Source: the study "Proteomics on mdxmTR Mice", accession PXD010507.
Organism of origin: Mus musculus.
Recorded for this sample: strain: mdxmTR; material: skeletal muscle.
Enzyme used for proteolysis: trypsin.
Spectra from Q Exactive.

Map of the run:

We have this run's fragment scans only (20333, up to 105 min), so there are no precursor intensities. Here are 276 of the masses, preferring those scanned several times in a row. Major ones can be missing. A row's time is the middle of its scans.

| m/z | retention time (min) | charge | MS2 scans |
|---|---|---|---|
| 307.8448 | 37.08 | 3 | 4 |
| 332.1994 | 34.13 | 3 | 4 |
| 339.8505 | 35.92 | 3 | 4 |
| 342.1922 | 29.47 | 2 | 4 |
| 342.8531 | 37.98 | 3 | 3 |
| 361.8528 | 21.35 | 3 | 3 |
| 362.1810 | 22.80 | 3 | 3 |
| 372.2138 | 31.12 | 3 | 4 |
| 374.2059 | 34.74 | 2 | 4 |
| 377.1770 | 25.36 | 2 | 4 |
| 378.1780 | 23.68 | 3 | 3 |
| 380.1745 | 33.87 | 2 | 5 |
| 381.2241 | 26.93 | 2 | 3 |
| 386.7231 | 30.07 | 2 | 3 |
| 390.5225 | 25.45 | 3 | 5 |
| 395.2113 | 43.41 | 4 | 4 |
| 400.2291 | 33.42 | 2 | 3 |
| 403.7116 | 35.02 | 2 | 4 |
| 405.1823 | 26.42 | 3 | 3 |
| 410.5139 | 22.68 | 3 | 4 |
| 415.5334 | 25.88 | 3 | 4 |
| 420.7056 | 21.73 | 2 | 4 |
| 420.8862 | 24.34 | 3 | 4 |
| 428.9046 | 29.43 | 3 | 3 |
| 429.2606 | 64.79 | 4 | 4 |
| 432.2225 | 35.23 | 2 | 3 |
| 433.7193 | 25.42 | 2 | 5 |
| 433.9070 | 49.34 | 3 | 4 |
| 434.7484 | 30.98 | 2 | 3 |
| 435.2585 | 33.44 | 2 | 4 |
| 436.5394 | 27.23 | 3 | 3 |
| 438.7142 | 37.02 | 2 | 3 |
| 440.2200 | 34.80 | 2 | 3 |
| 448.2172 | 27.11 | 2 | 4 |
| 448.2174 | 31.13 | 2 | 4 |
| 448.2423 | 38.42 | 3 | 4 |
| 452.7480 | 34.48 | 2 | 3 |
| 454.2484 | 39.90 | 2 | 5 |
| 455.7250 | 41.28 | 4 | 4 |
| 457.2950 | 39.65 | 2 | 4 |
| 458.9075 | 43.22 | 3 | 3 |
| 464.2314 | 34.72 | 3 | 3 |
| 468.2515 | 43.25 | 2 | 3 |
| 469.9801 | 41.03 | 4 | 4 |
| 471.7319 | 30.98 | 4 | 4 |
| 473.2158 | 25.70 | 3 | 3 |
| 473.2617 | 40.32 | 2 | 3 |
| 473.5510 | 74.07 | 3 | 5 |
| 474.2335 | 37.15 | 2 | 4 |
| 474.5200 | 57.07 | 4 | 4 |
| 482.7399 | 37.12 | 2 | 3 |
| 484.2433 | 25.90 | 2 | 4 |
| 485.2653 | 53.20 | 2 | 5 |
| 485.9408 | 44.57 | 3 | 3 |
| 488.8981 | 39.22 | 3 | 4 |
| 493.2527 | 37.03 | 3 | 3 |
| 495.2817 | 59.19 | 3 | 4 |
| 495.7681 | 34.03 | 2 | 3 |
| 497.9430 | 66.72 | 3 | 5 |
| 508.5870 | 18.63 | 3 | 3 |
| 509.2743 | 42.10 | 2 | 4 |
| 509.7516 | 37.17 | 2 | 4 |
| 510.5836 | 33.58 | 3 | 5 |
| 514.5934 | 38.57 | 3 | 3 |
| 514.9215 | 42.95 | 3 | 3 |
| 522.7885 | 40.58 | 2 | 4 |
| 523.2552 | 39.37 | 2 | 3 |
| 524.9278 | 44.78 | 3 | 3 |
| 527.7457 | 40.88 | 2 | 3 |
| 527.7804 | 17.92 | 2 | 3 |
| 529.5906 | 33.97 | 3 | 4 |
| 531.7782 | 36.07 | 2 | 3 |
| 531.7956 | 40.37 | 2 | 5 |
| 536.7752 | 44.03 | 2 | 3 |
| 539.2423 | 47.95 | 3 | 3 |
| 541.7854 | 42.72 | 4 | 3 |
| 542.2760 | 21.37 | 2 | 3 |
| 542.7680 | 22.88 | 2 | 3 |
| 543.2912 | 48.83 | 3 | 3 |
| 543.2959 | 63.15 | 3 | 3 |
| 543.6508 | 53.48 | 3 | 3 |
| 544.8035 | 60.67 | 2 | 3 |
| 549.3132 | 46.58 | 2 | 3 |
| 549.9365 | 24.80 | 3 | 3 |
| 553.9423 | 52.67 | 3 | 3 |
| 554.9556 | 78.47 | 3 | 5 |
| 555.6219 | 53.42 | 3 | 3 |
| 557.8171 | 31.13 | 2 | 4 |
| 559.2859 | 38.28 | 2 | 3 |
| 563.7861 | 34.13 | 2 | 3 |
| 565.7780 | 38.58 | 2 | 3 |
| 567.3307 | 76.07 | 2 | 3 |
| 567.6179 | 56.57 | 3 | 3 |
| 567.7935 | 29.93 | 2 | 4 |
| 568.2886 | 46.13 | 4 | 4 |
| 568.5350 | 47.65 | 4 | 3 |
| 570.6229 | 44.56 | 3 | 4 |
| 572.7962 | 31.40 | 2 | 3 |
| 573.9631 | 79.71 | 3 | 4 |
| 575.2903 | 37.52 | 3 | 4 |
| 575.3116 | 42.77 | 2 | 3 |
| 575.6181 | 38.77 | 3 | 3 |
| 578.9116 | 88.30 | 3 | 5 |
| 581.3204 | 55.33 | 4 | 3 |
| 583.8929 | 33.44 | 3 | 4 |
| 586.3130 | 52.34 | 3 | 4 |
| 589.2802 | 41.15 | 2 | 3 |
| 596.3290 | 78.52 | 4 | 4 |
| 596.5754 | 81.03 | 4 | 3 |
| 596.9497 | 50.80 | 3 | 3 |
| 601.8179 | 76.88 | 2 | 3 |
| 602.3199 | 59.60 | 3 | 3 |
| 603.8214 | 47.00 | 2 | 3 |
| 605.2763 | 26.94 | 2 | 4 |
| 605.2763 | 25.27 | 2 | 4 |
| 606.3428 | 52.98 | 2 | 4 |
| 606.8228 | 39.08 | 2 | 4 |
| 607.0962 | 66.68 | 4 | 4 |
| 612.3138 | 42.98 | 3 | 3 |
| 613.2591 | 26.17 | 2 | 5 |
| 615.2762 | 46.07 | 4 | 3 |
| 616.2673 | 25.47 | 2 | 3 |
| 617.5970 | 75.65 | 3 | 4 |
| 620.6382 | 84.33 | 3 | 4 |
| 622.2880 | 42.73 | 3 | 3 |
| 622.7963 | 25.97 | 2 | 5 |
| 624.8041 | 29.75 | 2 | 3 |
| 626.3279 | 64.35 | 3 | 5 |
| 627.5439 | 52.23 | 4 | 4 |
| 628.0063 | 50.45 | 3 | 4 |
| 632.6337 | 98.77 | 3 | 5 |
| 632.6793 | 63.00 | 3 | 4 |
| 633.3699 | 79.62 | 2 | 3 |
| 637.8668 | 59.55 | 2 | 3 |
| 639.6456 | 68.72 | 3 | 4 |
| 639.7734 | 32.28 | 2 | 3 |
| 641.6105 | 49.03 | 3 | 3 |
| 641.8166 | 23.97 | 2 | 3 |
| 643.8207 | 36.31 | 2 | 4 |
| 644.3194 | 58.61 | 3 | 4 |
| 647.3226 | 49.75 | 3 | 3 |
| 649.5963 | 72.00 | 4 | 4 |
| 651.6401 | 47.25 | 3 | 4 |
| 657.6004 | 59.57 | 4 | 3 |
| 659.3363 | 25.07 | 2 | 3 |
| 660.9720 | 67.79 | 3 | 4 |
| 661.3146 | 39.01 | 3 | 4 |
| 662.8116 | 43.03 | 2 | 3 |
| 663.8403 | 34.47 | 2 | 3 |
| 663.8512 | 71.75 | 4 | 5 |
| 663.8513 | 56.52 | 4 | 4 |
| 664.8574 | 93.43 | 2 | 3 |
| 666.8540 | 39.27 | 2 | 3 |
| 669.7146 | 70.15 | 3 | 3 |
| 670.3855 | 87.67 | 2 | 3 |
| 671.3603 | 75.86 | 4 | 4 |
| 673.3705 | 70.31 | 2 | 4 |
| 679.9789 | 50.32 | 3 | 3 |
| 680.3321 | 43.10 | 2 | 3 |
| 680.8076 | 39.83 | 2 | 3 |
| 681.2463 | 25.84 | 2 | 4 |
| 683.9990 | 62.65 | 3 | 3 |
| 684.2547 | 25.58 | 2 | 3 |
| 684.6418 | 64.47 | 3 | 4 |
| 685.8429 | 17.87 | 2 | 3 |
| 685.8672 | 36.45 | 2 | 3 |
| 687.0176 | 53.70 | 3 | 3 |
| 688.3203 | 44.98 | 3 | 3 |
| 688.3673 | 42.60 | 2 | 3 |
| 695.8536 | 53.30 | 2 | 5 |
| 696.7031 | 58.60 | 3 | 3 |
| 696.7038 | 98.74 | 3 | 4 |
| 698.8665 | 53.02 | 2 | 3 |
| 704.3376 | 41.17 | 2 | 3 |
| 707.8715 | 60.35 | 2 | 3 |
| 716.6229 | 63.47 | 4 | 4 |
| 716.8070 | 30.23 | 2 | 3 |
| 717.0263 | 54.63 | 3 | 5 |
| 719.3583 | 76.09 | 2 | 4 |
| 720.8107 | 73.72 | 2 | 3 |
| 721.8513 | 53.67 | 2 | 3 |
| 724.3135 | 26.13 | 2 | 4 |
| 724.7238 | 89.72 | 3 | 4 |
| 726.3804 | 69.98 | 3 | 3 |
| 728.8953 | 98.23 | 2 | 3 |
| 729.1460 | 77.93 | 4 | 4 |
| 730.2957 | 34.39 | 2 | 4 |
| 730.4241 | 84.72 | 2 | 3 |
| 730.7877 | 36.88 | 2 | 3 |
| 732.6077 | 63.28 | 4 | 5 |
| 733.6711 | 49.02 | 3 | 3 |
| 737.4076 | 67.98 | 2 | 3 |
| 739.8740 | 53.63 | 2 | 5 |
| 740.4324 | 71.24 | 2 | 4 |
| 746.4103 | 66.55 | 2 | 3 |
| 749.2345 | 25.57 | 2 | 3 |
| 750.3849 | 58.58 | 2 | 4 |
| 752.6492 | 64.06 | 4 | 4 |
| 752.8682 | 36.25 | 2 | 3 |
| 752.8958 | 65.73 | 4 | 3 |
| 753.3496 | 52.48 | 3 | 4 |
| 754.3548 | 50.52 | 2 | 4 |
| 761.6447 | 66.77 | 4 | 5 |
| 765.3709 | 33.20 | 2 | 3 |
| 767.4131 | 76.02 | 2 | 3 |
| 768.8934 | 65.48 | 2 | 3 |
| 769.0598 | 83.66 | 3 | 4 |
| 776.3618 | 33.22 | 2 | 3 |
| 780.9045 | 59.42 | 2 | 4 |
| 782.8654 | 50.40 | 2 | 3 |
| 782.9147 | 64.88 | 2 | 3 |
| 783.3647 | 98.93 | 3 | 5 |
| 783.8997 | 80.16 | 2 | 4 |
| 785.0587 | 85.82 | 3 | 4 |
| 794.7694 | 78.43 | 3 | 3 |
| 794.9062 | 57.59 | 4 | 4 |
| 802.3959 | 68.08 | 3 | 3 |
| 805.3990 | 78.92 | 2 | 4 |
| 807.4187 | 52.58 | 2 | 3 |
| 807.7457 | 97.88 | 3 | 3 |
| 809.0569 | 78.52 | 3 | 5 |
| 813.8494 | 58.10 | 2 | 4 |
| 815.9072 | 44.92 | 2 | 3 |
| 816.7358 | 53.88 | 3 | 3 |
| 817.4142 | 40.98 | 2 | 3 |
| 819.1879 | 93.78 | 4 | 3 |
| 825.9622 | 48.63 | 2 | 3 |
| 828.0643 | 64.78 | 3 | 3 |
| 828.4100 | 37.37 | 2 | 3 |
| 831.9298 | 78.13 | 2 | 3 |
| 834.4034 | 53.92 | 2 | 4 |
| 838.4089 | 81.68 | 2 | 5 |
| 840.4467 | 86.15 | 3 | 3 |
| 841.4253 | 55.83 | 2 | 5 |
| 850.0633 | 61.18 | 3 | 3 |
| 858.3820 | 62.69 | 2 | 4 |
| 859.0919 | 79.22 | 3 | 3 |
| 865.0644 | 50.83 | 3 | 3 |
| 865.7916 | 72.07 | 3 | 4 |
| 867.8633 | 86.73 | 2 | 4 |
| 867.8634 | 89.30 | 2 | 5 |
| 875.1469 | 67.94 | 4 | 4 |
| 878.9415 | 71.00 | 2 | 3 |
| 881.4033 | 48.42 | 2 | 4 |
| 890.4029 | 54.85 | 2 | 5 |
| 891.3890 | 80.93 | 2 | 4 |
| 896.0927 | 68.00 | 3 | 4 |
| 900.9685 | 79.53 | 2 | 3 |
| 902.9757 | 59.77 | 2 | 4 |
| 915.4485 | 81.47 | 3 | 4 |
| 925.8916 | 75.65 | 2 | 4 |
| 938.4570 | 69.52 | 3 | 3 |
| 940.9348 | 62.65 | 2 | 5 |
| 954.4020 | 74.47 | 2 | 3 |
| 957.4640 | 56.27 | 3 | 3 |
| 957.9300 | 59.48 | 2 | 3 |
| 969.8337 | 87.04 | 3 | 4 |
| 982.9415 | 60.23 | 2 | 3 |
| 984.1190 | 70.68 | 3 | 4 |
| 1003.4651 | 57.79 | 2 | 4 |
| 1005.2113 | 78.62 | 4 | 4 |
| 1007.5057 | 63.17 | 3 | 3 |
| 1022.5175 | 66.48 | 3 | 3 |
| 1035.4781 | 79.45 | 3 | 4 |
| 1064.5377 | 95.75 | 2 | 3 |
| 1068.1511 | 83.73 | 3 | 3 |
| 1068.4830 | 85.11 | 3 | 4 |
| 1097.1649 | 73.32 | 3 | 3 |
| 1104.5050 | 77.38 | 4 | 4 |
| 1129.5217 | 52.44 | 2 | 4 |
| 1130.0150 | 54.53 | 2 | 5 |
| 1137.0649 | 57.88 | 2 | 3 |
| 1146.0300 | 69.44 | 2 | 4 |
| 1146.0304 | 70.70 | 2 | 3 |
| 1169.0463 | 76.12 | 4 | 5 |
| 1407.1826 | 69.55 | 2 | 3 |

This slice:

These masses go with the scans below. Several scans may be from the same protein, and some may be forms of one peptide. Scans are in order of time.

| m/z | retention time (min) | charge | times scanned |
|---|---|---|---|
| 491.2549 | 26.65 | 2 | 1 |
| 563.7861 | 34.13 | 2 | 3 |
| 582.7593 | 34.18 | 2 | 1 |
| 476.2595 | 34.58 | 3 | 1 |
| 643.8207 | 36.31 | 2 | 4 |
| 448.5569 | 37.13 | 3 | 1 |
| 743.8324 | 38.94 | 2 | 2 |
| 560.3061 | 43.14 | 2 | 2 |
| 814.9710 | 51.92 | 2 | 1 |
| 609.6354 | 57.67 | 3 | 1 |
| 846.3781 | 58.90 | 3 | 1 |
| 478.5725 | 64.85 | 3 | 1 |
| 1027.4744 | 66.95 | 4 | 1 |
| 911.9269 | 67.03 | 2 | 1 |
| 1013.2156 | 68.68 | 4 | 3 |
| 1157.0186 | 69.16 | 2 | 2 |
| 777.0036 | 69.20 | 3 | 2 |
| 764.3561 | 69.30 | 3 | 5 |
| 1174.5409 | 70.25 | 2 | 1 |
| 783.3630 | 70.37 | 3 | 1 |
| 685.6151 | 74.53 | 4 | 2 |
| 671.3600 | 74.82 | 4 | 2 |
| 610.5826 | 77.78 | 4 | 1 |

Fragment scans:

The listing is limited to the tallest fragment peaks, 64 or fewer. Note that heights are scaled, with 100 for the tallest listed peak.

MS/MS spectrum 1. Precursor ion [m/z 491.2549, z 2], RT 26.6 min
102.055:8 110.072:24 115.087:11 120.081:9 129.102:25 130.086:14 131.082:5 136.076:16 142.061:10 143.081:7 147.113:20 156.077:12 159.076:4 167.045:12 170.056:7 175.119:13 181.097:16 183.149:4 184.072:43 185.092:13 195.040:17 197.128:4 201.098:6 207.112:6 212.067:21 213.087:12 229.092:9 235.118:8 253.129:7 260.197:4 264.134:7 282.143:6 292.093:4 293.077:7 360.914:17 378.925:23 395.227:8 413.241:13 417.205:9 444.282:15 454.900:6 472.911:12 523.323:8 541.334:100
What each peak is: 147.113 (y1 +K) | 260.197 (y2 +L) | 444.282 (y4 +PS) | 541.334 (y5 +P) | 229.092 (b2 +NN) | 129.102 (y1-H2O) | 130.086 (y1-NH3) | 523.323 (y5-H2O) | 212.067 (b2-NH3) | 201.098 (a2) | 264.134 (int PPS-H2O) | 282.143 (int PPS) | 395.227 (int PPSL)
Leading candidate: NNPDPPSLK - very strong, 98%

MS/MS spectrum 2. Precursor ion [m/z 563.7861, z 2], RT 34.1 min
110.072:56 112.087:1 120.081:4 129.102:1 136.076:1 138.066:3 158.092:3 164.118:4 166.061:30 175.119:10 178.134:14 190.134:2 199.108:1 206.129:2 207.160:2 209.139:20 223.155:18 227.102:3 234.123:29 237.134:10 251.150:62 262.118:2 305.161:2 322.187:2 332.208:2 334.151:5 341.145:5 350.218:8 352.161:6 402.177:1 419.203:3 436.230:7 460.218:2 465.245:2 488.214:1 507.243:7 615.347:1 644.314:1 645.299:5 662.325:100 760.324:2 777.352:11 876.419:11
What each peak is: 175.119 (y1 +R) | 322.187 (y2 +F) | 436.230 (y3 +N) | 662.325 (y5 +PE) | 777.352 (y6 +D) | 876.419 (y7 +V) | 507.243 (y8++ +H) | 251.150 (b2 +LH) | 350.218 (b3 +V) | 465.245 (b4 +D) | 158.092 (y1-NH3) | 305.161 (y2-NH3) | 419.203 (y3-NH3) | 644.314 (y5-H2O) | 645.299 (y5-NH3) | 760.324 (y6-NH3) | 332.208 (b3-H2O) | 223.155 (a2) | 199.108 (int PE-CO) | 209.139 (int HV-CO) | 227.102 (int PE) | 234.123 (int NF-CO) | 237.134 (int HV) | 262.118 (int NF) | 341.145 (int PEN) | 352.161 (int HVD) | 488.214 (int PENF) | 110.072 (imm(H)) | 112.087 (imm(R-NH3)) | 120.081 (imm(F))
Leading candidate: LHVDPENFR - very strong, 99%

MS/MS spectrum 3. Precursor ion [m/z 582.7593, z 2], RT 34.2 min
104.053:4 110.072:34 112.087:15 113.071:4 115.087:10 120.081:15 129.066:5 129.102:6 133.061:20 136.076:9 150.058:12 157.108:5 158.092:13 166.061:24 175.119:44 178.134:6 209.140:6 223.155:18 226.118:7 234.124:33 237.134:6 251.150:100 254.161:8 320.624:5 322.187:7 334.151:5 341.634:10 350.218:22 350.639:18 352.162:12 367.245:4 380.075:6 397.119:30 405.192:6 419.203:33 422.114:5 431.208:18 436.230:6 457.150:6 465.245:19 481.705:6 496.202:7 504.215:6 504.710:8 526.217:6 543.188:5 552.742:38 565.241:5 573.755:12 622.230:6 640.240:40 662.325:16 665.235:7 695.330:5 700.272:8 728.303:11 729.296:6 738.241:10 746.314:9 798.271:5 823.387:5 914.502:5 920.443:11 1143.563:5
Against scan 2, the neutral mass is about 37.95 Da heavier. Shared peaks include scan 2's b2, b3, b4, y1, y2 and y3. Moved by the same mass, divided by the ion's charge: that scan's y5 to 700.272, y8++ to 526.217.
What each peak is: 175.119 (y1 +R) | 322.187 (y2 +F) | 436.230 (y3 +N) | 700.272 (y5 +PE[Cation:Ca]) | 350.639 (y5++) | 526.217 (y8++ +HVD) | 251.150 (b2 +LH) | 350.218 (b3 +V) | 465.245 (b4 +D) | 157.108 (y1-H2O) | 158.092 (y1-NH3) | 419.203 (y3-NH3) | 341.634 (y5-H2O++) | 798.271 (y6-NH3) | 223.155 (a2) | 573.755 (p-H2O++) | 209.140 (int HV-CO) | 237.134 (int HV) | 352.162 (int HVD) | 380.075 (int DPE[Cation:Ca]) | 110.072 (imm(H)) | 112.087 (imm(R-NH3)) | 120.081 (imm(F))
Leading candidate: LHVDPENFR + a calcium ion in place of two protons (+37.947 Da) (site open) - strong, 90%

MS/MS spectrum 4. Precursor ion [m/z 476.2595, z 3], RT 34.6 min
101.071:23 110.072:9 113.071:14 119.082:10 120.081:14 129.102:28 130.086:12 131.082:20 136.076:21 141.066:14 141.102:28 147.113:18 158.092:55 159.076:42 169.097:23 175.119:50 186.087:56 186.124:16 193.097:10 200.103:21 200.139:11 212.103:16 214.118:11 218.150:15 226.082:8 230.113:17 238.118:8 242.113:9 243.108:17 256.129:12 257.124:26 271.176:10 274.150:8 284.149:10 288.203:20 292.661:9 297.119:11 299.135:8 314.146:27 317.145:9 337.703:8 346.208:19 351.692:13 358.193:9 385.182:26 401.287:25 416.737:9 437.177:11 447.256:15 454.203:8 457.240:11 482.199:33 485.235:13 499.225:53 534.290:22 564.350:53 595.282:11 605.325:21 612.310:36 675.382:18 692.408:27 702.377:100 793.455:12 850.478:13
What each peak is: 147.113 (y1 +K) | 218.150 (y2 +A) | 346.208 (y4 +GA) | 447.256 (y5 +T) | 534.290 (y6 +S) | 605.325 (y7 +A) | 702.377 (y8 +P) | 351.692 (y8++) | 186.087 (b2 +[Carbamidomethyl]-GA) | 257.124 (b3 +A) | 385.182 (b4 +Q) | 499.225 (b5 +N) | 612.310 (b6 +I) | 129.102 (y1-H2O) | 130.086 (y1-NH3) | 200.139 (y2-H2O) | 271.176 (y3-H2O) | 482.199 (b5-NH3) | 595.282 (b6-NH3) | 158.092 (a2) | 131.082 (int AS-CO) | 141.066 (int AS-H2O) | 141.102 (int PA-CO) | 159.076 (int AS) | 169.097 (int PA) | 200.103 (int AQ) | 212.103 (int TGA-H2O) | 230.113 (int TGA) | 238.118 (int PAS-H2O) | 243.108 (int QN) | 256.129 (int PAS) | 314.146 (int AQN) | 317.145 (int ASTG) | 485.235 (int PASTGA) | 101.071 (imm(Q))
Leading candidate: [Carbamidomethyl]-GAAQNIIPASTGAAK - moderate, 70%

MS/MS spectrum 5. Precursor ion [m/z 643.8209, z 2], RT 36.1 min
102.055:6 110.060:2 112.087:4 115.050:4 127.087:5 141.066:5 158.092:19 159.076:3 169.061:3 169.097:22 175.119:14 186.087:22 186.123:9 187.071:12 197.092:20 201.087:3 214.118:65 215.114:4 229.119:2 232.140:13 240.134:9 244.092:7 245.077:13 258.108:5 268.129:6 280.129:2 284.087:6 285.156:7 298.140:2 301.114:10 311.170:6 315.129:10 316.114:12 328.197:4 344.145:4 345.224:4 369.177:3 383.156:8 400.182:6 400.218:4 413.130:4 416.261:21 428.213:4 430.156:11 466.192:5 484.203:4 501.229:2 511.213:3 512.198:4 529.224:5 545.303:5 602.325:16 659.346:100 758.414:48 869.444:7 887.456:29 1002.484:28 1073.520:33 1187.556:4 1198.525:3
What each peak is: 175.119 (y1 +R) | 232.140 (y2 +G) | 345.224 (y3 +L) | 416.261 (y4 +A) | 545.303 (y5 +E) | 602.325 (y6 +G) | 659.346 (y7 +G) | 758.414 (y8 +V) | 887.456 (y9 +E) | 1002.484 (y10 +D) | 1073.520 (y11 +A) | 1187.556 (y12 +N) | 214.118 (b2 +VN) | 285.156 (b3 +A) | 400.182 (b4 +D) | 529.224 (b5 +E) | 158.092 (y1-NH3) | 215.114 (y2-NH3) | 328.197 (y3-NH3) | 869.444 (y9-H2O) | 197.092 (b2-NH3) | 268.129 (b3-NH3) | 383.156 (b4-NH3) | 511.213 (b5-H2O) | 512.198 (b5-NH3) | 186.123 (a2) | 501.229 (a5) | 115.050 (int GG) | 159.076 (int AD-CO) | 186.087 (int NA) | 187.071 (int AD) | 201.087 (int EA) | 229.119 (int EV) | 244.092 (int GGE) | 245.077 (int DE) | 258.108 (int GEA) | 301.114 (int NAD) | 315.129 (int GGEA) | 316.114 (int ADE) | 344.145 (int DEV) | 430.156 (int NADE) | 102.055 (imm(E)) | 112.087 (imm(R-NH3))
Leading candidate: VNADEVGGEALGR - very strong, 99%

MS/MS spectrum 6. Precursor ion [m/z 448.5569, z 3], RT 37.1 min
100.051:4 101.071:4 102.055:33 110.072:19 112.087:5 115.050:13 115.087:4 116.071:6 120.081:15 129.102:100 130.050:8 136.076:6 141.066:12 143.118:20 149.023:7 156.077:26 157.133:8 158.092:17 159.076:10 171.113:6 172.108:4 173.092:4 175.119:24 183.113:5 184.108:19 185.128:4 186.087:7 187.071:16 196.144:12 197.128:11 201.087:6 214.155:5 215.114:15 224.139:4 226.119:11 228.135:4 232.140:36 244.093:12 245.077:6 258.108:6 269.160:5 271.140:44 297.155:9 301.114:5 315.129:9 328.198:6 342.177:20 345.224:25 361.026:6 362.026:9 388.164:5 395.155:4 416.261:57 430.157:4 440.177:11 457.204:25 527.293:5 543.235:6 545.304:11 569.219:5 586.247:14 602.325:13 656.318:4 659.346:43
Against scan 5, this peptide measures about 57.02 Da heavier. Shared peaks include scan 5's y1, y2, y3, y4, y5, y6 and y7. Shifted by that mass: that scan's b2 to 271.140, b3 to 342.177, b4 to 457.204, b5 to 586.247.
What each peak is: 175.119 (y1 +R) | 232.140 (y2 +G) | 345.224 (y3 +L) | 416.261 (y4 +A) | 545.304 (y5 +E) | 602.325 (y6 +G) | 659.346 (y7 +G) | 271.140 (b2 +[Carbamidomethyl]-VN) | 342.177 (b3 +A) | 457.204 (b4 +D) | 586.247 (b5 +E) | 158.092 (y1-NH3) | 215.114 (y2-NH3) | 328.198 (y3-NH3) | 527.293 (y5-H2O) | 440.177 (b4-NH3) | 569.219 (b5-NH3) | 129.102 (a1) | 115.050 (int GG) | 143.118 (int LG-CO) | 157.133 (int AL-CO) | 159.076 (int AD-CO) | 171.113 (int LG) | 173.092 (int EA-CO) | 185.128 (int AL) | 186.087 (int NA) | 187.071 (int AD) | 201.087 (int EA) | 244.093 (int GGE) | 245.077 (int DE) | 258.108 (int GEA) | 301.114 (int NAD) | 315.129 (int GGEA) | 430.157 (int NADE) | 102.055 (imm(E)) | 112.087 (imm(R-NH3))
Leading candidate: [Carbamidomethyl]-VNADEVGGEALGR - moderate, 75%

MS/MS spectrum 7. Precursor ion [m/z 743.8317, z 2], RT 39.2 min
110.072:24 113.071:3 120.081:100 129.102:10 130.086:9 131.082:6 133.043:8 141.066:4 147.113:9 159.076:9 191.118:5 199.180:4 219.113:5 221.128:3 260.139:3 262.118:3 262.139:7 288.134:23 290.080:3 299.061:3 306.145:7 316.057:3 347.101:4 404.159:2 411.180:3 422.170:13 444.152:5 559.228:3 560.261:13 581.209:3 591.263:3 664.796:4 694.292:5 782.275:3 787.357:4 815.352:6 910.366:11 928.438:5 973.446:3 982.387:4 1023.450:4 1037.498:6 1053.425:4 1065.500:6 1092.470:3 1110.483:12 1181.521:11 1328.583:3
What each peak is: 147.113 (y1 +K) | 262.139 (y2 +D) | 422.170 (y3 +C[Carbamidomethyl]) | 559.228 (y4 +H) | 910.366 (y7 +SE[Cation:Na]L) | 1023.450 (y8 +L) | 1110.483 (y9 +S) | 1181.521 (y10 +A) | 591.263 (y10++) | 1328.583 (y11 +F) | 664.796 (y11++) | 159.076 (b2 +GT) | 306.145 (b3 +F) | 815.352 (b8) | 928.438 (b9 +L) | 1065.500 (b10 +H) | 129.102 (y1-H2O) | 130.086 (y1-NH3) | 404.159 (y3-H2O) | 1092.470 (y9-H2O) | 141.066 (b2-H2O) | 288.134 (b3-H2O) | 131.082 (a2) | 787.357 (a8) | 1037.498 (a10) | 191.118 (int FA-CO) | 219.113 (int FA) | 411.180 (int LHC[Carbamidomethyl]) | 110.072 (imm(H)) | 120.081 (imm(F)) | 133.043 (imm(C(cam)))
Leading candidate: GTFASLSELHC[Carbamidomethyl]DK, carrying a sodium ion in place of a proton (+21.982 Da) at an undetermined site - strong, 90%

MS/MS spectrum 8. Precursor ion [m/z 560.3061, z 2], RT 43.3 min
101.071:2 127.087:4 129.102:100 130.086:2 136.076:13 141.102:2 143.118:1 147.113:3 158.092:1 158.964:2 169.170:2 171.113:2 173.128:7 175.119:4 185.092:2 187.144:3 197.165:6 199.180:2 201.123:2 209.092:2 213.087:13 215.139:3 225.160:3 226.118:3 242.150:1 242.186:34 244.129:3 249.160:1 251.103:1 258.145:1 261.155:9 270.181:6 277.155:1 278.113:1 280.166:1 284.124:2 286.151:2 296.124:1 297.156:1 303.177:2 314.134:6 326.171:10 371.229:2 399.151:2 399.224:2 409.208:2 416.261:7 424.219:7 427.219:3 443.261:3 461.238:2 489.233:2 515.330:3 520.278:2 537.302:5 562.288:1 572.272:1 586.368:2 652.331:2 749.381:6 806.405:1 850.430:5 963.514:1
What each peak is: 147.113 (y1 +K) | 749.381 (y5) | 242.186 (b2 +KL) | 371.229 (b3 +E) | 129.102 (y1-H2O) | 130.086 (y1-NH3) | 225.160 (b2-NH3) | 136.076 (imm(Y))
Leading candidate: KLEYYLYK - moderate, 80%

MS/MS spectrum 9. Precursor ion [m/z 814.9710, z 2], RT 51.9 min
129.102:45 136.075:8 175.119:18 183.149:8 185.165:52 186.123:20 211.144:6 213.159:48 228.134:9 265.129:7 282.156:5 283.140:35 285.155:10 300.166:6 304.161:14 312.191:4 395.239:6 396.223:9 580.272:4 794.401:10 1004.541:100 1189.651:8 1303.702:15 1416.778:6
What each peak is: 175.119 (y1 +R) | 304.161 (y2 +E) | 580.272 (y4 +FQ[Deamidated]) | 794.401 (y6 +TI) | 1004.541 (y8 +PI) | 1189.651 (y10 +GK) | 1303.702 (y11 +N) | 1416.778 (y12 +I) | 213.159 (b2 +LV) | 185.165 (a2) | 183.149 (int PI-CO) | 186.123 (int GK) | 211.144 (int PI) | 228.134 (int IN) | 285.155 (int ING) | 300.166 (int NGK) | 312.191 (int PIT)
Leading candidate: LVINGKPITIFQ[Deamidated]ER - very strong, 98%

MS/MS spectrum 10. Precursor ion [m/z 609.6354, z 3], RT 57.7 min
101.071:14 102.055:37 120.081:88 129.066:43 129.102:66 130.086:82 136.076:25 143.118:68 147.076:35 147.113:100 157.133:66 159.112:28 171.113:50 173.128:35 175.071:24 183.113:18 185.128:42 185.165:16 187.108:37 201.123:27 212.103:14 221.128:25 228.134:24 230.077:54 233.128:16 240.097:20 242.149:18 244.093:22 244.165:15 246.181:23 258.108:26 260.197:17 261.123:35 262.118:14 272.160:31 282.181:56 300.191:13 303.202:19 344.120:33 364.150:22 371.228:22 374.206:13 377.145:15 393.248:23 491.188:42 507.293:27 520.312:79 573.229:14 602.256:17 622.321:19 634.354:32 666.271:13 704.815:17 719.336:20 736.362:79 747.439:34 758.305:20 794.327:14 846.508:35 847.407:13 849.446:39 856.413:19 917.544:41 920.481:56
What each peak is: 147.113 (y1 +K) | 246.181 (y2 +V) | 393.248 (y3 +F) | 507.293 (y4 +N) | 622.321 (y5 +D) | 736.362 (y6 +N) | 849.446 (y7 +L) | 920.481 (y8 +A) | 175.071 (b2 +SS) | 666.271 (b7) | 794.327 (b9 +AG) | 129.102 (y1-H2O) | 130.086 (y1-NH3) | 719.336 (y6-NH3) | 258.108 (b3-H2O) | 147.076 (a2) | 242.149 (int AGI) | 244.093 (int DAG) | 344.120 (int NDN) | 364.150 (int TFD) | 377.145 (int DNF) | 491.188 (int NDNF) | 120.081 (imm(F))
Leading candidate: SSTFDAGAGIALNDNFVK - very strong, 99%

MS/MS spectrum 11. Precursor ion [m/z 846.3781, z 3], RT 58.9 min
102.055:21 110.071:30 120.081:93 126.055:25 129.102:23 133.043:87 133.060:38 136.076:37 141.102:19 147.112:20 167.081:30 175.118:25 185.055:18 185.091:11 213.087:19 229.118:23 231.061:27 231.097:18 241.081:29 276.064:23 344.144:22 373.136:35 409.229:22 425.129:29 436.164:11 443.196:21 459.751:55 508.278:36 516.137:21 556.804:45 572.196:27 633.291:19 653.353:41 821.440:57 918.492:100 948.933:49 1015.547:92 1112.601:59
What each peak is: 175.118 (y1 +R) | 409.229 (y3 +PH) | 653.353 (y5 +PF) | 821.440 (y7 +PA) | 918.492 (y8 +P) | 459.751 (y8++) | 1015.547 (y9 +P) | 508.278 (y9++) | 1112.601 (y10 +P) | 556.804 (y10++) | 241.081 (b2-H2O) | 516.137 (b4-H2O) | 102.055 (a1) | 231.097 (a2) | 229.118 (int LD) | 231.061 (int DD) | 276.064 (int DC[Carbamidomethyl]) | 344.144 (int LDD) | 436.164 (int C[Carbamidomethyl]FQ) | 110.071 (imm(H)) | 120.081 (imm(F)) | 133.043 (imm(C(cam)))
Leading candidate: EEDC[Carbamidomethyl]FQILDDC[Carbamidomethyl]PPPPAPFPHR - strong, 90%

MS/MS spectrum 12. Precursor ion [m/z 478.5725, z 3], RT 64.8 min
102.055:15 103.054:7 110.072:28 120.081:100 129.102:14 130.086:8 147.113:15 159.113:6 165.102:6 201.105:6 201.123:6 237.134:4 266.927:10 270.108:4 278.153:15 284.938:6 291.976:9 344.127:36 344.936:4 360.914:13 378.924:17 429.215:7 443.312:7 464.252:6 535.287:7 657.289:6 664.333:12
What each peak is: 147.113 (y1 +K) | 278.153 (y2 +M) | 464.252 (y4 +SV) | 535.287 (y5 +A) | 664.333 (y6 +E) | 344.127 (b3 +PMD) | 657.289 (b6 +IEA) | 129.102 (y1-H2O) | 130.086 (y1-NH3) | 201.105 (a2) | 102.055 (imm(E))
Leading candidate: PMDIEAIEASVMK - very strong, 99%

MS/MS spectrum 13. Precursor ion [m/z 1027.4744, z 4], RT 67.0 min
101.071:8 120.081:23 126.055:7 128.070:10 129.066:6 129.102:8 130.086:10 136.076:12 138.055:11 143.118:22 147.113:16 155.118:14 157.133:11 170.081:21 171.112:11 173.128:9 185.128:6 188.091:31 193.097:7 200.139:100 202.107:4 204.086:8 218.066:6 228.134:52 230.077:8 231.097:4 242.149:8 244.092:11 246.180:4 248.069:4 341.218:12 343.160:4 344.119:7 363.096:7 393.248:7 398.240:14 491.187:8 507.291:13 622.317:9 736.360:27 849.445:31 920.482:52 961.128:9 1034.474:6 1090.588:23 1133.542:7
What each peak is: 147.113 (y1 +K) | 246.180 (y2 +V) | 393.248 (y3 +F) | 507.291 (y4 +N) | 622.317 (y5 +D) | 736.360 (y6 +N) | 849.445 (y7 +L) | 920.482 (y8 +A) | 1090.588 (y10 +GI) | 228.134 (b2 +[Carbamidomethyl]-GI) | 341.218 (b3 +L) | 398.240 (b4 +G) | 1034.474 (b9) | 1133.542 (b10 +V) | 129.102 (y1-H2O) | 130.086 (y1-NH3) | 200.139 (a2) | 129.066 (int AG) | 143.118 (int LG-CO) | 157.133 (int IA-CO) | 171.112 (int LG) | 185.128 (int IA) | 230.077 (int ND) | 231.097 (int TE) | 242.149 (int AGI) | 244.092 (int DQ) | 248.069 (int SC[Carbamidomethyl]) | 343.160 (int DQV) | 344.119 (int NDN) | 363.096 (int SC[Carbamidomethyl]D) | 491.187 (int NDNF) | 101.071 (imm(Q)) | 120.081 (imm(F)) | 136.076 (imm(Y))
Leading candidate: [Carbamidomethyl]-GILGYTEDQVVSC[Carbamidomethyl]DFNSNSHSSTFDAGAGIALNDNFVK - weak, 40%

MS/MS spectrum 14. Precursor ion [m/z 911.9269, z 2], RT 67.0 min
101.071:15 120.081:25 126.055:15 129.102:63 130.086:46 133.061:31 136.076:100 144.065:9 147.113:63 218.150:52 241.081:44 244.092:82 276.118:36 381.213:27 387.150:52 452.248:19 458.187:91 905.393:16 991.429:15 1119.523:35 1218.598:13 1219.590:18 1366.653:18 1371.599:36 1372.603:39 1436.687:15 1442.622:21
What each peak is: 147.113 (y1 +K) | 218.150 (y2 +A) | 381.213 (y3 +Y) | 452.248 (y4 +A) | 1371.599 (b12) | 1442.622 (b13 +A) | 129.102 (y1-H2O) | 130.086 (y1-NH3) | 241.081 (b2-H2O) | 136.076 (imm(Y)) | 1372.603 (b12 isotope)
Leading candidate: EEIPTHSYSPETAYAK - strong, 90%

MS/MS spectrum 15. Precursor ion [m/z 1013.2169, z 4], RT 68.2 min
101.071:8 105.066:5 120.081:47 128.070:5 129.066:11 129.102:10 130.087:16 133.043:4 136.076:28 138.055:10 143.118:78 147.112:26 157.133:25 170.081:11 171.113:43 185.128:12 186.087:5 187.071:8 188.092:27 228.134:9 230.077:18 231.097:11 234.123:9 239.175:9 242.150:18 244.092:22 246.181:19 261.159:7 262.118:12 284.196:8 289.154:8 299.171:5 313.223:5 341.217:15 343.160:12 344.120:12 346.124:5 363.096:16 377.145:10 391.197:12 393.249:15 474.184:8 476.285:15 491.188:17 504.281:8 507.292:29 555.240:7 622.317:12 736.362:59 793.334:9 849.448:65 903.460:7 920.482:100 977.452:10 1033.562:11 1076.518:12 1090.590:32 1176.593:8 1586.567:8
Against scan 10, the neutral mass is about 2222.95 Da heavier. Shared peaks include scan 10's y1, y2, y3, y4, y5, y6, y7 and y8.
What each peak is: 147.112 (y1 +K) | 246.181 (y2 +V) | 393.249 (y3 +F) | 507.292 (y4 +N) | 622.317 (y5 +D) | 736.362 (y6 +N) | 849.448 (y7 +L) | 920.482 (y8 +A) | 1033.562 (y9 +I) | 1090.590 (y10 +G) | 171.113 (b2 +GI) | 284.196 (b3 +L) | 341.217 (b4 +G) | 504.281 (b5 +Y) | 977.452 (b9) | 1076.518 (b10 +V) | 129.102 (y1-H2O) | 130.087 (y1-NH3) | 903.460 (y8-NH3) | 143.118 (a2) | 313.223 (a4) | 476.285 (a5) | 129.066 (int AG) | 157.133 (int IA-CO) | 185.128 (int IA) | 186.087 (int GAG) | 187.071 (int DA) | 228.134 (int QV) | 230.077 (int ND) | 231.097 (int TE) | 234.123 (int FN-CO) | 242.150 (int AGI) | 244.092 (int DQ) | 262.118 (int FN) | 299.171 (int ALN) | 343.160 (int DQV) | 344.120 (int NDN) | 346.124 (int TED) | 363.096 (int SC[Carbamidomethyl]D) | 377.145 (int DFN) | 474.184 (int TEDQ) | 491.188 (int NDNF) | 101.071 (imm(Q)) | 120.081 (imm(F)) | 133.043 (imm(C(cam))) | 136.076 (imm(Y))
Leading candidate: GILGYTEDQVVSC[Carbamidomethyl]DFNSNSHSSTFDAGAGIALNDNFVK - strong, 90%

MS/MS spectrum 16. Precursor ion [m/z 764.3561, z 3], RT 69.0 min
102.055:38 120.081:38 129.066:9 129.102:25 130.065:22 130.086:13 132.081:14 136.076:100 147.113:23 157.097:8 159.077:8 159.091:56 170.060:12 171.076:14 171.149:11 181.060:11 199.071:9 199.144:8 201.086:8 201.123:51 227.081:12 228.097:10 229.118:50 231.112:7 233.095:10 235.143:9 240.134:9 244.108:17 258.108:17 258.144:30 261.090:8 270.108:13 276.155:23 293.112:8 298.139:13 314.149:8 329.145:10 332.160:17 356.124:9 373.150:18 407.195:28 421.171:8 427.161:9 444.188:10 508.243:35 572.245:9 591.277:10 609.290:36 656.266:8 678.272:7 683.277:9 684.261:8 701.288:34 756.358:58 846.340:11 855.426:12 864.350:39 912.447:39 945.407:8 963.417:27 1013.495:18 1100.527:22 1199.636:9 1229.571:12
What each peak is: 147.113 (y1 +K) | 276.155 (y2 +E) | 407.195 (y3 +M) | 508.243 (y4 +T) | 609.290 (y5 +T) | 756.358 (y6 +F) | 855.426 (y7 +V) | 912.447 (y8 +G) | 1013.495 (y9 +T) | 1100.527 (y10 +S) | 1229.571 (y11 +E) | 244.108 (b2 +WG) | 373.150 (b3 +E) | 444.188 (b4 +A) | 572.245 (b6 +GA) | 701.288 (b7 +E) | 864.350 (b8 +Y) | 963.417 (b9 +V) | 129.102 (y1-H2O) | 130.086 (y1-NH3) | 258.144 (y2-H2O) | 591.277 (y5-H2O) | 683.277 (b7-H2O) | 846.340 (b8-H2O) | 945.407 (b9-H2O) | 129.066 (int AG) | 157.097 (int GV) | 159.077 (int TG) | 171.149 (int VV-CO) | 199.144 (int VV) | 201.086 (int EA) | 201.123 (int VE-CO) | 229.118 (int VE) | 233.095 (int TM) | 258.108 (int GEA) | 261.090 (int ME) | 293.112 (int EY) | 329.145 (int EAGA) | 421.171 (int GAEY) | 102.055 (imm(E)) | 120.081 (imm(F)) | 136.076 (imm(Y)) | 159.091 (imm(W))
Leading candidate: WGEAGAEYVVESTGVFTTMEK - very strong, 99%

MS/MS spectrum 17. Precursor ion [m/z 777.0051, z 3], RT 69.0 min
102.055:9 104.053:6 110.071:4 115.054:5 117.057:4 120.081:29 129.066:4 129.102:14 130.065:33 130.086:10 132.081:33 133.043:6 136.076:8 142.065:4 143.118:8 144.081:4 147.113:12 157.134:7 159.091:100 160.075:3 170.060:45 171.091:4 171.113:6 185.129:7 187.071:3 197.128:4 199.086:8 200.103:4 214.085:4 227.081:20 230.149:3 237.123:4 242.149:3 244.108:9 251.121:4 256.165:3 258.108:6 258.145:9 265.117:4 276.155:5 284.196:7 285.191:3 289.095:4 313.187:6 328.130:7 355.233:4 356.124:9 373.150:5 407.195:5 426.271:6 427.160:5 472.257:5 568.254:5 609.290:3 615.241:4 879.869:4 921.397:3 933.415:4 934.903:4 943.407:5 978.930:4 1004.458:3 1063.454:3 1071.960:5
What each peak is: 147.113 (y1 +K) | 276.155 (y2 +E) | 407.195 (y3 +M) | 609.290 (y5 +TT) | 943.407 (y17++) | 978.930 (y18++ +A) | 1071.960 (y20++ +GE) | 244.108 (b2 +WG) | 373.150 (b3 +E) | 129.102 (y1-H2O) | 130.086 (y1-NH3) | 258.145 (y2-H2O) | 934.903 (y17-NH3++) | 1063.454 (y20-NH3++) | 200.103 (int AGA) | 258.108 (int GEA) | 102.055 (imm(E)) | 104.053 (imm(M)) | 120.081 (imm(F)) | 136.076 (imm(Y)) | 159.091 (imm(W))
Leading candidate: WGEAGAEYVVESTGVFTTMEK + a calcium ion in place of two protons (+37.947 Da) (site open) - weak, 40%

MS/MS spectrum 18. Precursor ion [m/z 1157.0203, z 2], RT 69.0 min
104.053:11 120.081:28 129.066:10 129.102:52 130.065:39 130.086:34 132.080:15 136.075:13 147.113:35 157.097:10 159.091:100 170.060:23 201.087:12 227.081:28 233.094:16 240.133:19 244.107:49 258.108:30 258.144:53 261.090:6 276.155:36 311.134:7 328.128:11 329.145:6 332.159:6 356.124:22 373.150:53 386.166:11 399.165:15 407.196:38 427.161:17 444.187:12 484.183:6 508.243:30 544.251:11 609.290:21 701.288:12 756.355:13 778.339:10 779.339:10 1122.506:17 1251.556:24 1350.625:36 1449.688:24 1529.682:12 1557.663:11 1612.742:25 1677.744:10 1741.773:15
Compared with scan 16, this peptide measures about 21.98 Da heavier. The peaks in common include scan 16's b4, b7, y1, y2, y3, y4, y5 and y6. Moved by the same mass: that scan's y11 to 1251.556.
What each peak is: 147.113 (y1 +K) | 276.155 (y2 +E) | 407.196 (y3 +M) | 508.243 (y4 +T) | 609.290 (y5 +T) | 756.355 (y6 +F) | 1251.556 (y11) | 1350.625 (y12 +V) | 1449.688 (y13 +V) | 1612.742 (y14 +Y) | 244.107 (b2 +WG) | 373.150 (b3 +E) | 444.187 (b4 +A) | 701.288 (b7 +GAE) | 129.102 (y1-H2O) | 130.086 (y1-NH3) | 258.144 (y2-H2O) | 129.066 (int AG) | 157.097 (int GV) | 201.087 (int EA) | 233.094 (int TM) | 258.108 (int GEA) | 261.090 (int ME) | 329.145 (int EAGA) | 104.053 (imm(M)) | 120.081 (imm(F)) | 136.075 (imm(Y)) | 159.091 (imm(W))
Leading candidate: WGEAGAEYVVESTGVFTTMEK and a sodium ion in place of a proton (+21.982 Da), position not fixed by the fragments - strong, 90%

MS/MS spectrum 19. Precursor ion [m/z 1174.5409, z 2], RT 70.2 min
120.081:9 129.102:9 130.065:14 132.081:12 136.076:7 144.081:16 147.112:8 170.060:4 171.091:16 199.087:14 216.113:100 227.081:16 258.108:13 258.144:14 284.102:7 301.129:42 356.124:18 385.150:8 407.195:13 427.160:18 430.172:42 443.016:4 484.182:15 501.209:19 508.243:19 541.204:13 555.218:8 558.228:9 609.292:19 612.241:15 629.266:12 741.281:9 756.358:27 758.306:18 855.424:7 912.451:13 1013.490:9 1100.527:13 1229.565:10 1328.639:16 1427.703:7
What each peak is: 147.112 (y1 +K) | 407.195 (y3 +ME) | 508.243 (y4 +T) | 609.292 (y5 +T) | 756.358 (y6 +F) | 855.424 (y7 +V) | 912.451 (y8 +G) | 1013.490 (y9 +T) | 1100.527 (y10 +S) | 1229.565 (y11 +E) | 1328.639 (y12 +V) | 1427.703 (y13 +V) | 301.129 (b2 +[Carbamidomethyl]-WG) | 430.172 (b3 +E) | 501.209 (b4 +A) | 558.228 (b5 +G) | 629.266 (b6 +A) | 758.306 (b7 +E) | 129.102 (y1-H2O) | 258.144 (y2-H2O) | 216.113 (a1) | 258.108 (int GEA) | 120.081 (imm(F)) | 136.076 (imm(Y))
Leading candidate: [Carbamidomethyl]-WGEAGAEYVVESTGVFTTMEK - very weak, 30%

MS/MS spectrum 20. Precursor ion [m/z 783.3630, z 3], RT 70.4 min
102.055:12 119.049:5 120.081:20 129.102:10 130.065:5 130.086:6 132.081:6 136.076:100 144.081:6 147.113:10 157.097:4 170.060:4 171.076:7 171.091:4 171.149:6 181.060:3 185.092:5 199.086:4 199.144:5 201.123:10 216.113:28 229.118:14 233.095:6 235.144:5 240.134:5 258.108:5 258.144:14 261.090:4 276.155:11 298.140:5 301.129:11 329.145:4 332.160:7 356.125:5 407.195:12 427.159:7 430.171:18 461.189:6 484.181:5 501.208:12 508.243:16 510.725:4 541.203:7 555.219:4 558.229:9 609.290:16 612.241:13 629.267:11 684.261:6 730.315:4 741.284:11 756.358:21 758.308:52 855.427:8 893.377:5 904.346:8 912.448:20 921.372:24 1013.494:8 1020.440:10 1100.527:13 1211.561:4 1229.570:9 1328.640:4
What each peak is: 147.113 (y1 +K) | 276.155 (y2 +E) | 407.195 (y3 +M) | 508.243 (y4 +T) | 609.290 (y5 +T) | 756.358 (y6 +F) | 855.427 (y7 +V) | 912.448 (y8 +G) | 1013.494 (y9 +T) | 1100.527 (y10 +S) | 1229.570 (y11 +E) | 1328.640 (y12 +V) | 301.129 (b2 +[Carbamidomethyl]-WG) | 430.171 (b3 +E) | 501.208 (b4 +A) | 558.229 (b5 +G) | 629.267 (b6 +A) | 758.308 (b7 +E) | 921.372 (b8 +Y) | 1020.440 (b9 +V) | 129.102 (y1-H2O) | 130.086 (y1-NH3) | 258.144 (y2-H2O) | 1211.561 (y11-H2O) | 216.113 (a1) | 730.315 (a7) | 893.377 (a8) | 157.097 (int GV) | 171.149 (int VV-CO) | 199.144 (int VV) | 201.123 (int VE-CO) | 229.118 (int VE) | 233.095 (int TM) | 258.108 (int GEA) | 261.090 (int ME) | 329.145 (int EAGA) | 102.055 (imm(E)) | 120.081 (imm(F)) | 136.076 (imm(Y))
Leading candidate: [Carbamidomethyl]-WGEAGAEYVVESTGVFTTMEK - weak, 40%

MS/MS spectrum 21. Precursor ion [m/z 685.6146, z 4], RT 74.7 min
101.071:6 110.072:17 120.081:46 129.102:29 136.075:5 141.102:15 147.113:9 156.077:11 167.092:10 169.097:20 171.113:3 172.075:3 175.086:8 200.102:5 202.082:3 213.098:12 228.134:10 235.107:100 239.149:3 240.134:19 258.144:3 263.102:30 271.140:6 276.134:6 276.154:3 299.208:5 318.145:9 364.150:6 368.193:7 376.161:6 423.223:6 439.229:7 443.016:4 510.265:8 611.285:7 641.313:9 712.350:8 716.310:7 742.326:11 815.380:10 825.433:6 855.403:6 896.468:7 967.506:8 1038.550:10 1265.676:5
What each peak is: 213.098 (y1 +H[Carbamidomethyl]) | 376.161 (y2 +Y) | 641.313 (y4 +HK) | 712.350 (y5 +A) | 825.433 (y6 +L) | 896.468 (y7 +A) | 967.506 (y8 +A) | 1038.550 (y9 +A) | 1265.676 (y12 +AGV) | 263.102 (b2 +DF) | 364.150 (b3 +T) | 855.403 (b9-H2O) | 235.107 (a2) | 141.102 (int PA-CO) | 169.097 (int PA) | 171.113 (int VA) | 200.102 (int AQ) | 228.134 (int VAG) | 240.134 (int PAA) | 271.140 (int AAQ) | 276.134 (int FQ) | 368.193 (int PAAQ) | 439.229 (int PAAQA) | 510.265 (int PAAQAA) | 101.071 (imm(Q)) | 110.072 (imm(H)) | 120.081 (imm(F)) | 136.075 (imm(Y))
Leading candidate: DFTPAAQAAFQKVVAGVAAALAHKYH[Carbamidomethyl] - weak, 40%

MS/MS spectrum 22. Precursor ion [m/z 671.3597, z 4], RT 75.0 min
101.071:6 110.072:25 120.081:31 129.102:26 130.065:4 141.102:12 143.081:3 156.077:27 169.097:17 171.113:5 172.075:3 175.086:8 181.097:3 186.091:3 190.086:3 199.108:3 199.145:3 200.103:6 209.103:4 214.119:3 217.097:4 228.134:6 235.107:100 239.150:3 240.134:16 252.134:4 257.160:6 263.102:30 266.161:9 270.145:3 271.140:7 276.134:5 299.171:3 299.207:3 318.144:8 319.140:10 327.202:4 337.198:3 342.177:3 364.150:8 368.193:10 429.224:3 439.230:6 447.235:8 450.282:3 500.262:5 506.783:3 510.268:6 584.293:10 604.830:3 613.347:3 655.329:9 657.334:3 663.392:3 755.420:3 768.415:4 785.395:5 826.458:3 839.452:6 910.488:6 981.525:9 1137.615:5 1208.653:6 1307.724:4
What each peak is: 156.077 (y1 +H) | 319.140 (y2 +Y) | 447.235 (y3 +K) | 584.293 (y4 +H) | 655.329 (y5 +A) | 768.415 (y6 +L) | 839.452 (y7 +A) | 910.488 (y8 +A) | 981.525 (y9 +A) | 1137.615 (y11 +GV) | 1208.653 (y12 +A) | 604.830 (y12++) | 1307.724 (y13 +V) | 263.102 (b2 +DF) | 364.150 (b3 +T) | 429.224 (y3-H2O) | 235.107 (a2) | 141.102 (int PA-CO) | 143.081 (int AA) | 169.097 (int PA) | 171.113 (int VA) | 181.097 (int TP-H2O) | 199.108 (int TP) | 199.145 (int VV) | 200.103 (int AQ) | 209.103 (int AH) | 214.119 (int AAA) | 228.134 (int VAG) | 240.134 (int PAA) | 252.134 (int TPA-H2O) | 257.160 (int QK) | 266.161 (int HK) | 270.145 (int TPA) | 271.140 (int AAQ) | 276.134 (int FQ) | 299.171 (int AGVA) | 327.202 (int VVAG) | 337.198 (int AHK) | 342.177 (int AAQA) | 368.193 (int PAAQ) | 439.230 (int PAAQA) | 450.282 (int LAHK) | 500.262 (int AHKY) | 510.268 (int PAAQAA) | 101.071 (imm(Q)) | 110.072 (imm(H)) | 120.081 (imm(F))
Leading candidate: DFTPAAQAAFQKVVAGVAAALAHKYH - very strong, 99%

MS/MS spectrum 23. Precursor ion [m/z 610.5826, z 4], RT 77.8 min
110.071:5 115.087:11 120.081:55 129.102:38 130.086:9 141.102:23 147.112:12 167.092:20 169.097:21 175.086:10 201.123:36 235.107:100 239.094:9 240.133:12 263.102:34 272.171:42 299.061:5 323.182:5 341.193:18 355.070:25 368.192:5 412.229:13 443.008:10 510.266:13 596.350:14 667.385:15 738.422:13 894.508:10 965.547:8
What each peak is: 147.112 (y1 +K) | 341.193 (y2 +H[Carbamidomethyl]) | 412.229 (y3 +A) | 596.350 (y5 +AL) | 667.385 (y6 +A) | 738.422 (y7 +A) | 894.508 (y9 +GV) | 965.547 (y10 +A) | 263.102 (b2 +DF) | 129.102 (y1-H2O) | 130.086 (y1-NH3) | 323.182 (y2-H2O) | 235.107 (a2) | 141.102 (int PA-CO) | 169.097 (int PA) | 240.133 (int PAA) | 368.192 (int PAAQ) | 510.266 (int PAAQAA) | 110.071 (imm(H)) | 120.081 (imm(F))
Leading candidate: DFTPAAQAAFQKVVAGVAAALAH[Carbamidomethyl]K - weak, 40%

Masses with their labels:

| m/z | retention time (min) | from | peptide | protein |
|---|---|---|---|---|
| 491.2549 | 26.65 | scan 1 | NNPDPPSLK | Mylk2 |
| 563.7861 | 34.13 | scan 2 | LHVDPENFR | Hbb-bs (or a close relative) |
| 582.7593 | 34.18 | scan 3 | LHVDPENFR with a calcium ion in place of two protons (+37.947 Da) (unlocalised) | Hbb-bs (or a close relative) |
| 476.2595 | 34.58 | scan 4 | [Carbamidomethyl]-GAAQNIIPASTGAAK (uncertain) | Gapdh, if the peptide is right |
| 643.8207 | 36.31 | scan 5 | VNADEVGGEALGR | Hbb-bs |
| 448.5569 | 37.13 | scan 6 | [Carbamidomethyl]-VNADEVGGEALGR (uncertain) | Hbb-bs, if the peptide is right |
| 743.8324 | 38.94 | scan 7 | GTFASLSELHC[Carbamidomethyl]DK + a sodium ion in place of a proton (+21.982 Da) (site open) | Hbb-bs (or a close relative) |
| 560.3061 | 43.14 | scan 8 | KLEYYLYK (uncertain) | Tmem135, if the peptide is right |
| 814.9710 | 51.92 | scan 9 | LVINGKPITIFQ[Deamidated]ER | Gapdh |
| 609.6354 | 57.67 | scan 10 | SSTFDAGAGIALNDNFVK | Gapdh |
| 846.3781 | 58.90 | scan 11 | EEDC[Carbamidomethyl]FQILDDC[Carbamidomethyl]PPPPAPFPHR | Mylk2 |
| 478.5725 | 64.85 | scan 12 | PMDIEAIEASVMK | Pdhb |
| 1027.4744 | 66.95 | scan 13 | [Carbamidomethyl]-GILGYTEDQVVSC[Carbamidomethyl]DFNSNSHSSTFDAGAGIALNDNFVK (only a guess) | Gapdh, if the peptide is right |
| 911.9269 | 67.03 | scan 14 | EEIPTHSYSPETAYAK | Tmem135 |
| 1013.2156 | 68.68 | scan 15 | GILGYTEDQVVSC[Carbamidomethyl]DFNSNSHSSTFDAGAGIALNDNFVK | Gapdh |
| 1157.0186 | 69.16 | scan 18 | WGEAGAEYVVESTGVFTTMEK, carrying a sodium ion in place of a proton (+21.982 Da) at an undetermined site | Gapdh |
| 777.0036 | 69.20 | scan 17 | WGEAGAEYVVESTGVFTTMEK with a calcium ion in place of two protons (+37.947 Da); the site is not settled (only a guess) | Gapdh, if the peptide is right |
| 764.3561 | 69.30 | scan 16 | WGEAGAEYVVESTGVFTTMEK | Gapdh |
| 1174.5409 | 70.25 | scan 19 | [Carbamidomethyl]-WGEAGAEYVVESTGVFTTMEK (only a guess) | Gapdh, if the peptide is right |
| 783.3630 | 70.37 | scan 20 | [Carbamidomethyl]-WGEAGAEYVVESTGVFTTMEK (only a guess) | Gapdh, if the peptide is right |
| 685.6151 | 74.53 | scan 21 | DFTPAAQAAFQKVVAGVAAALAHKYH[Carbamidomethyl] (only a guess) | Hbb-bs, if the peptide is right |
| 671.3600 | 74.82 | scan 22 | DFTPAAQAAFQKVVAGVAAALAHKYH | Hbb-bs |
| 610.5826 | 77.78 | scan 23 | DFTPAAQAAFQKVVAGVAAALAH[Carbamidomethyl]K (only a guess) | Hbb-bs, if the peptide is right |

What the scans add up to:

- Scans 1 and 11: 2 peptides of Myosin light chain kinase 2, skeletal/cardiac muscle (Mylk2, Q8VCR8). These scans cover residues 61-69 and 267-287 of its 613 residues.
- Scans 2, 3, 5, 7 and 22: 4 peptides of Beta-globin (Hbb-bs, A8DUK4). These scans cover residues 19-31, 84-105 and 122-147 of its 147 residues. 2 of the peptides could also come from a close relative. Scans 6, 21 and 23 may belong here too.
- Scans 9, 10, 15, 16 and 18: 4 peptides of Glyceraldehyde-3-phosphate dehydrogenase (Gapdh, P16858). These scans cover residues 65-78, 85-105 and 270-307 of its 333 residues. Scans 4, 13, 17, 19 and 20 may belong here too.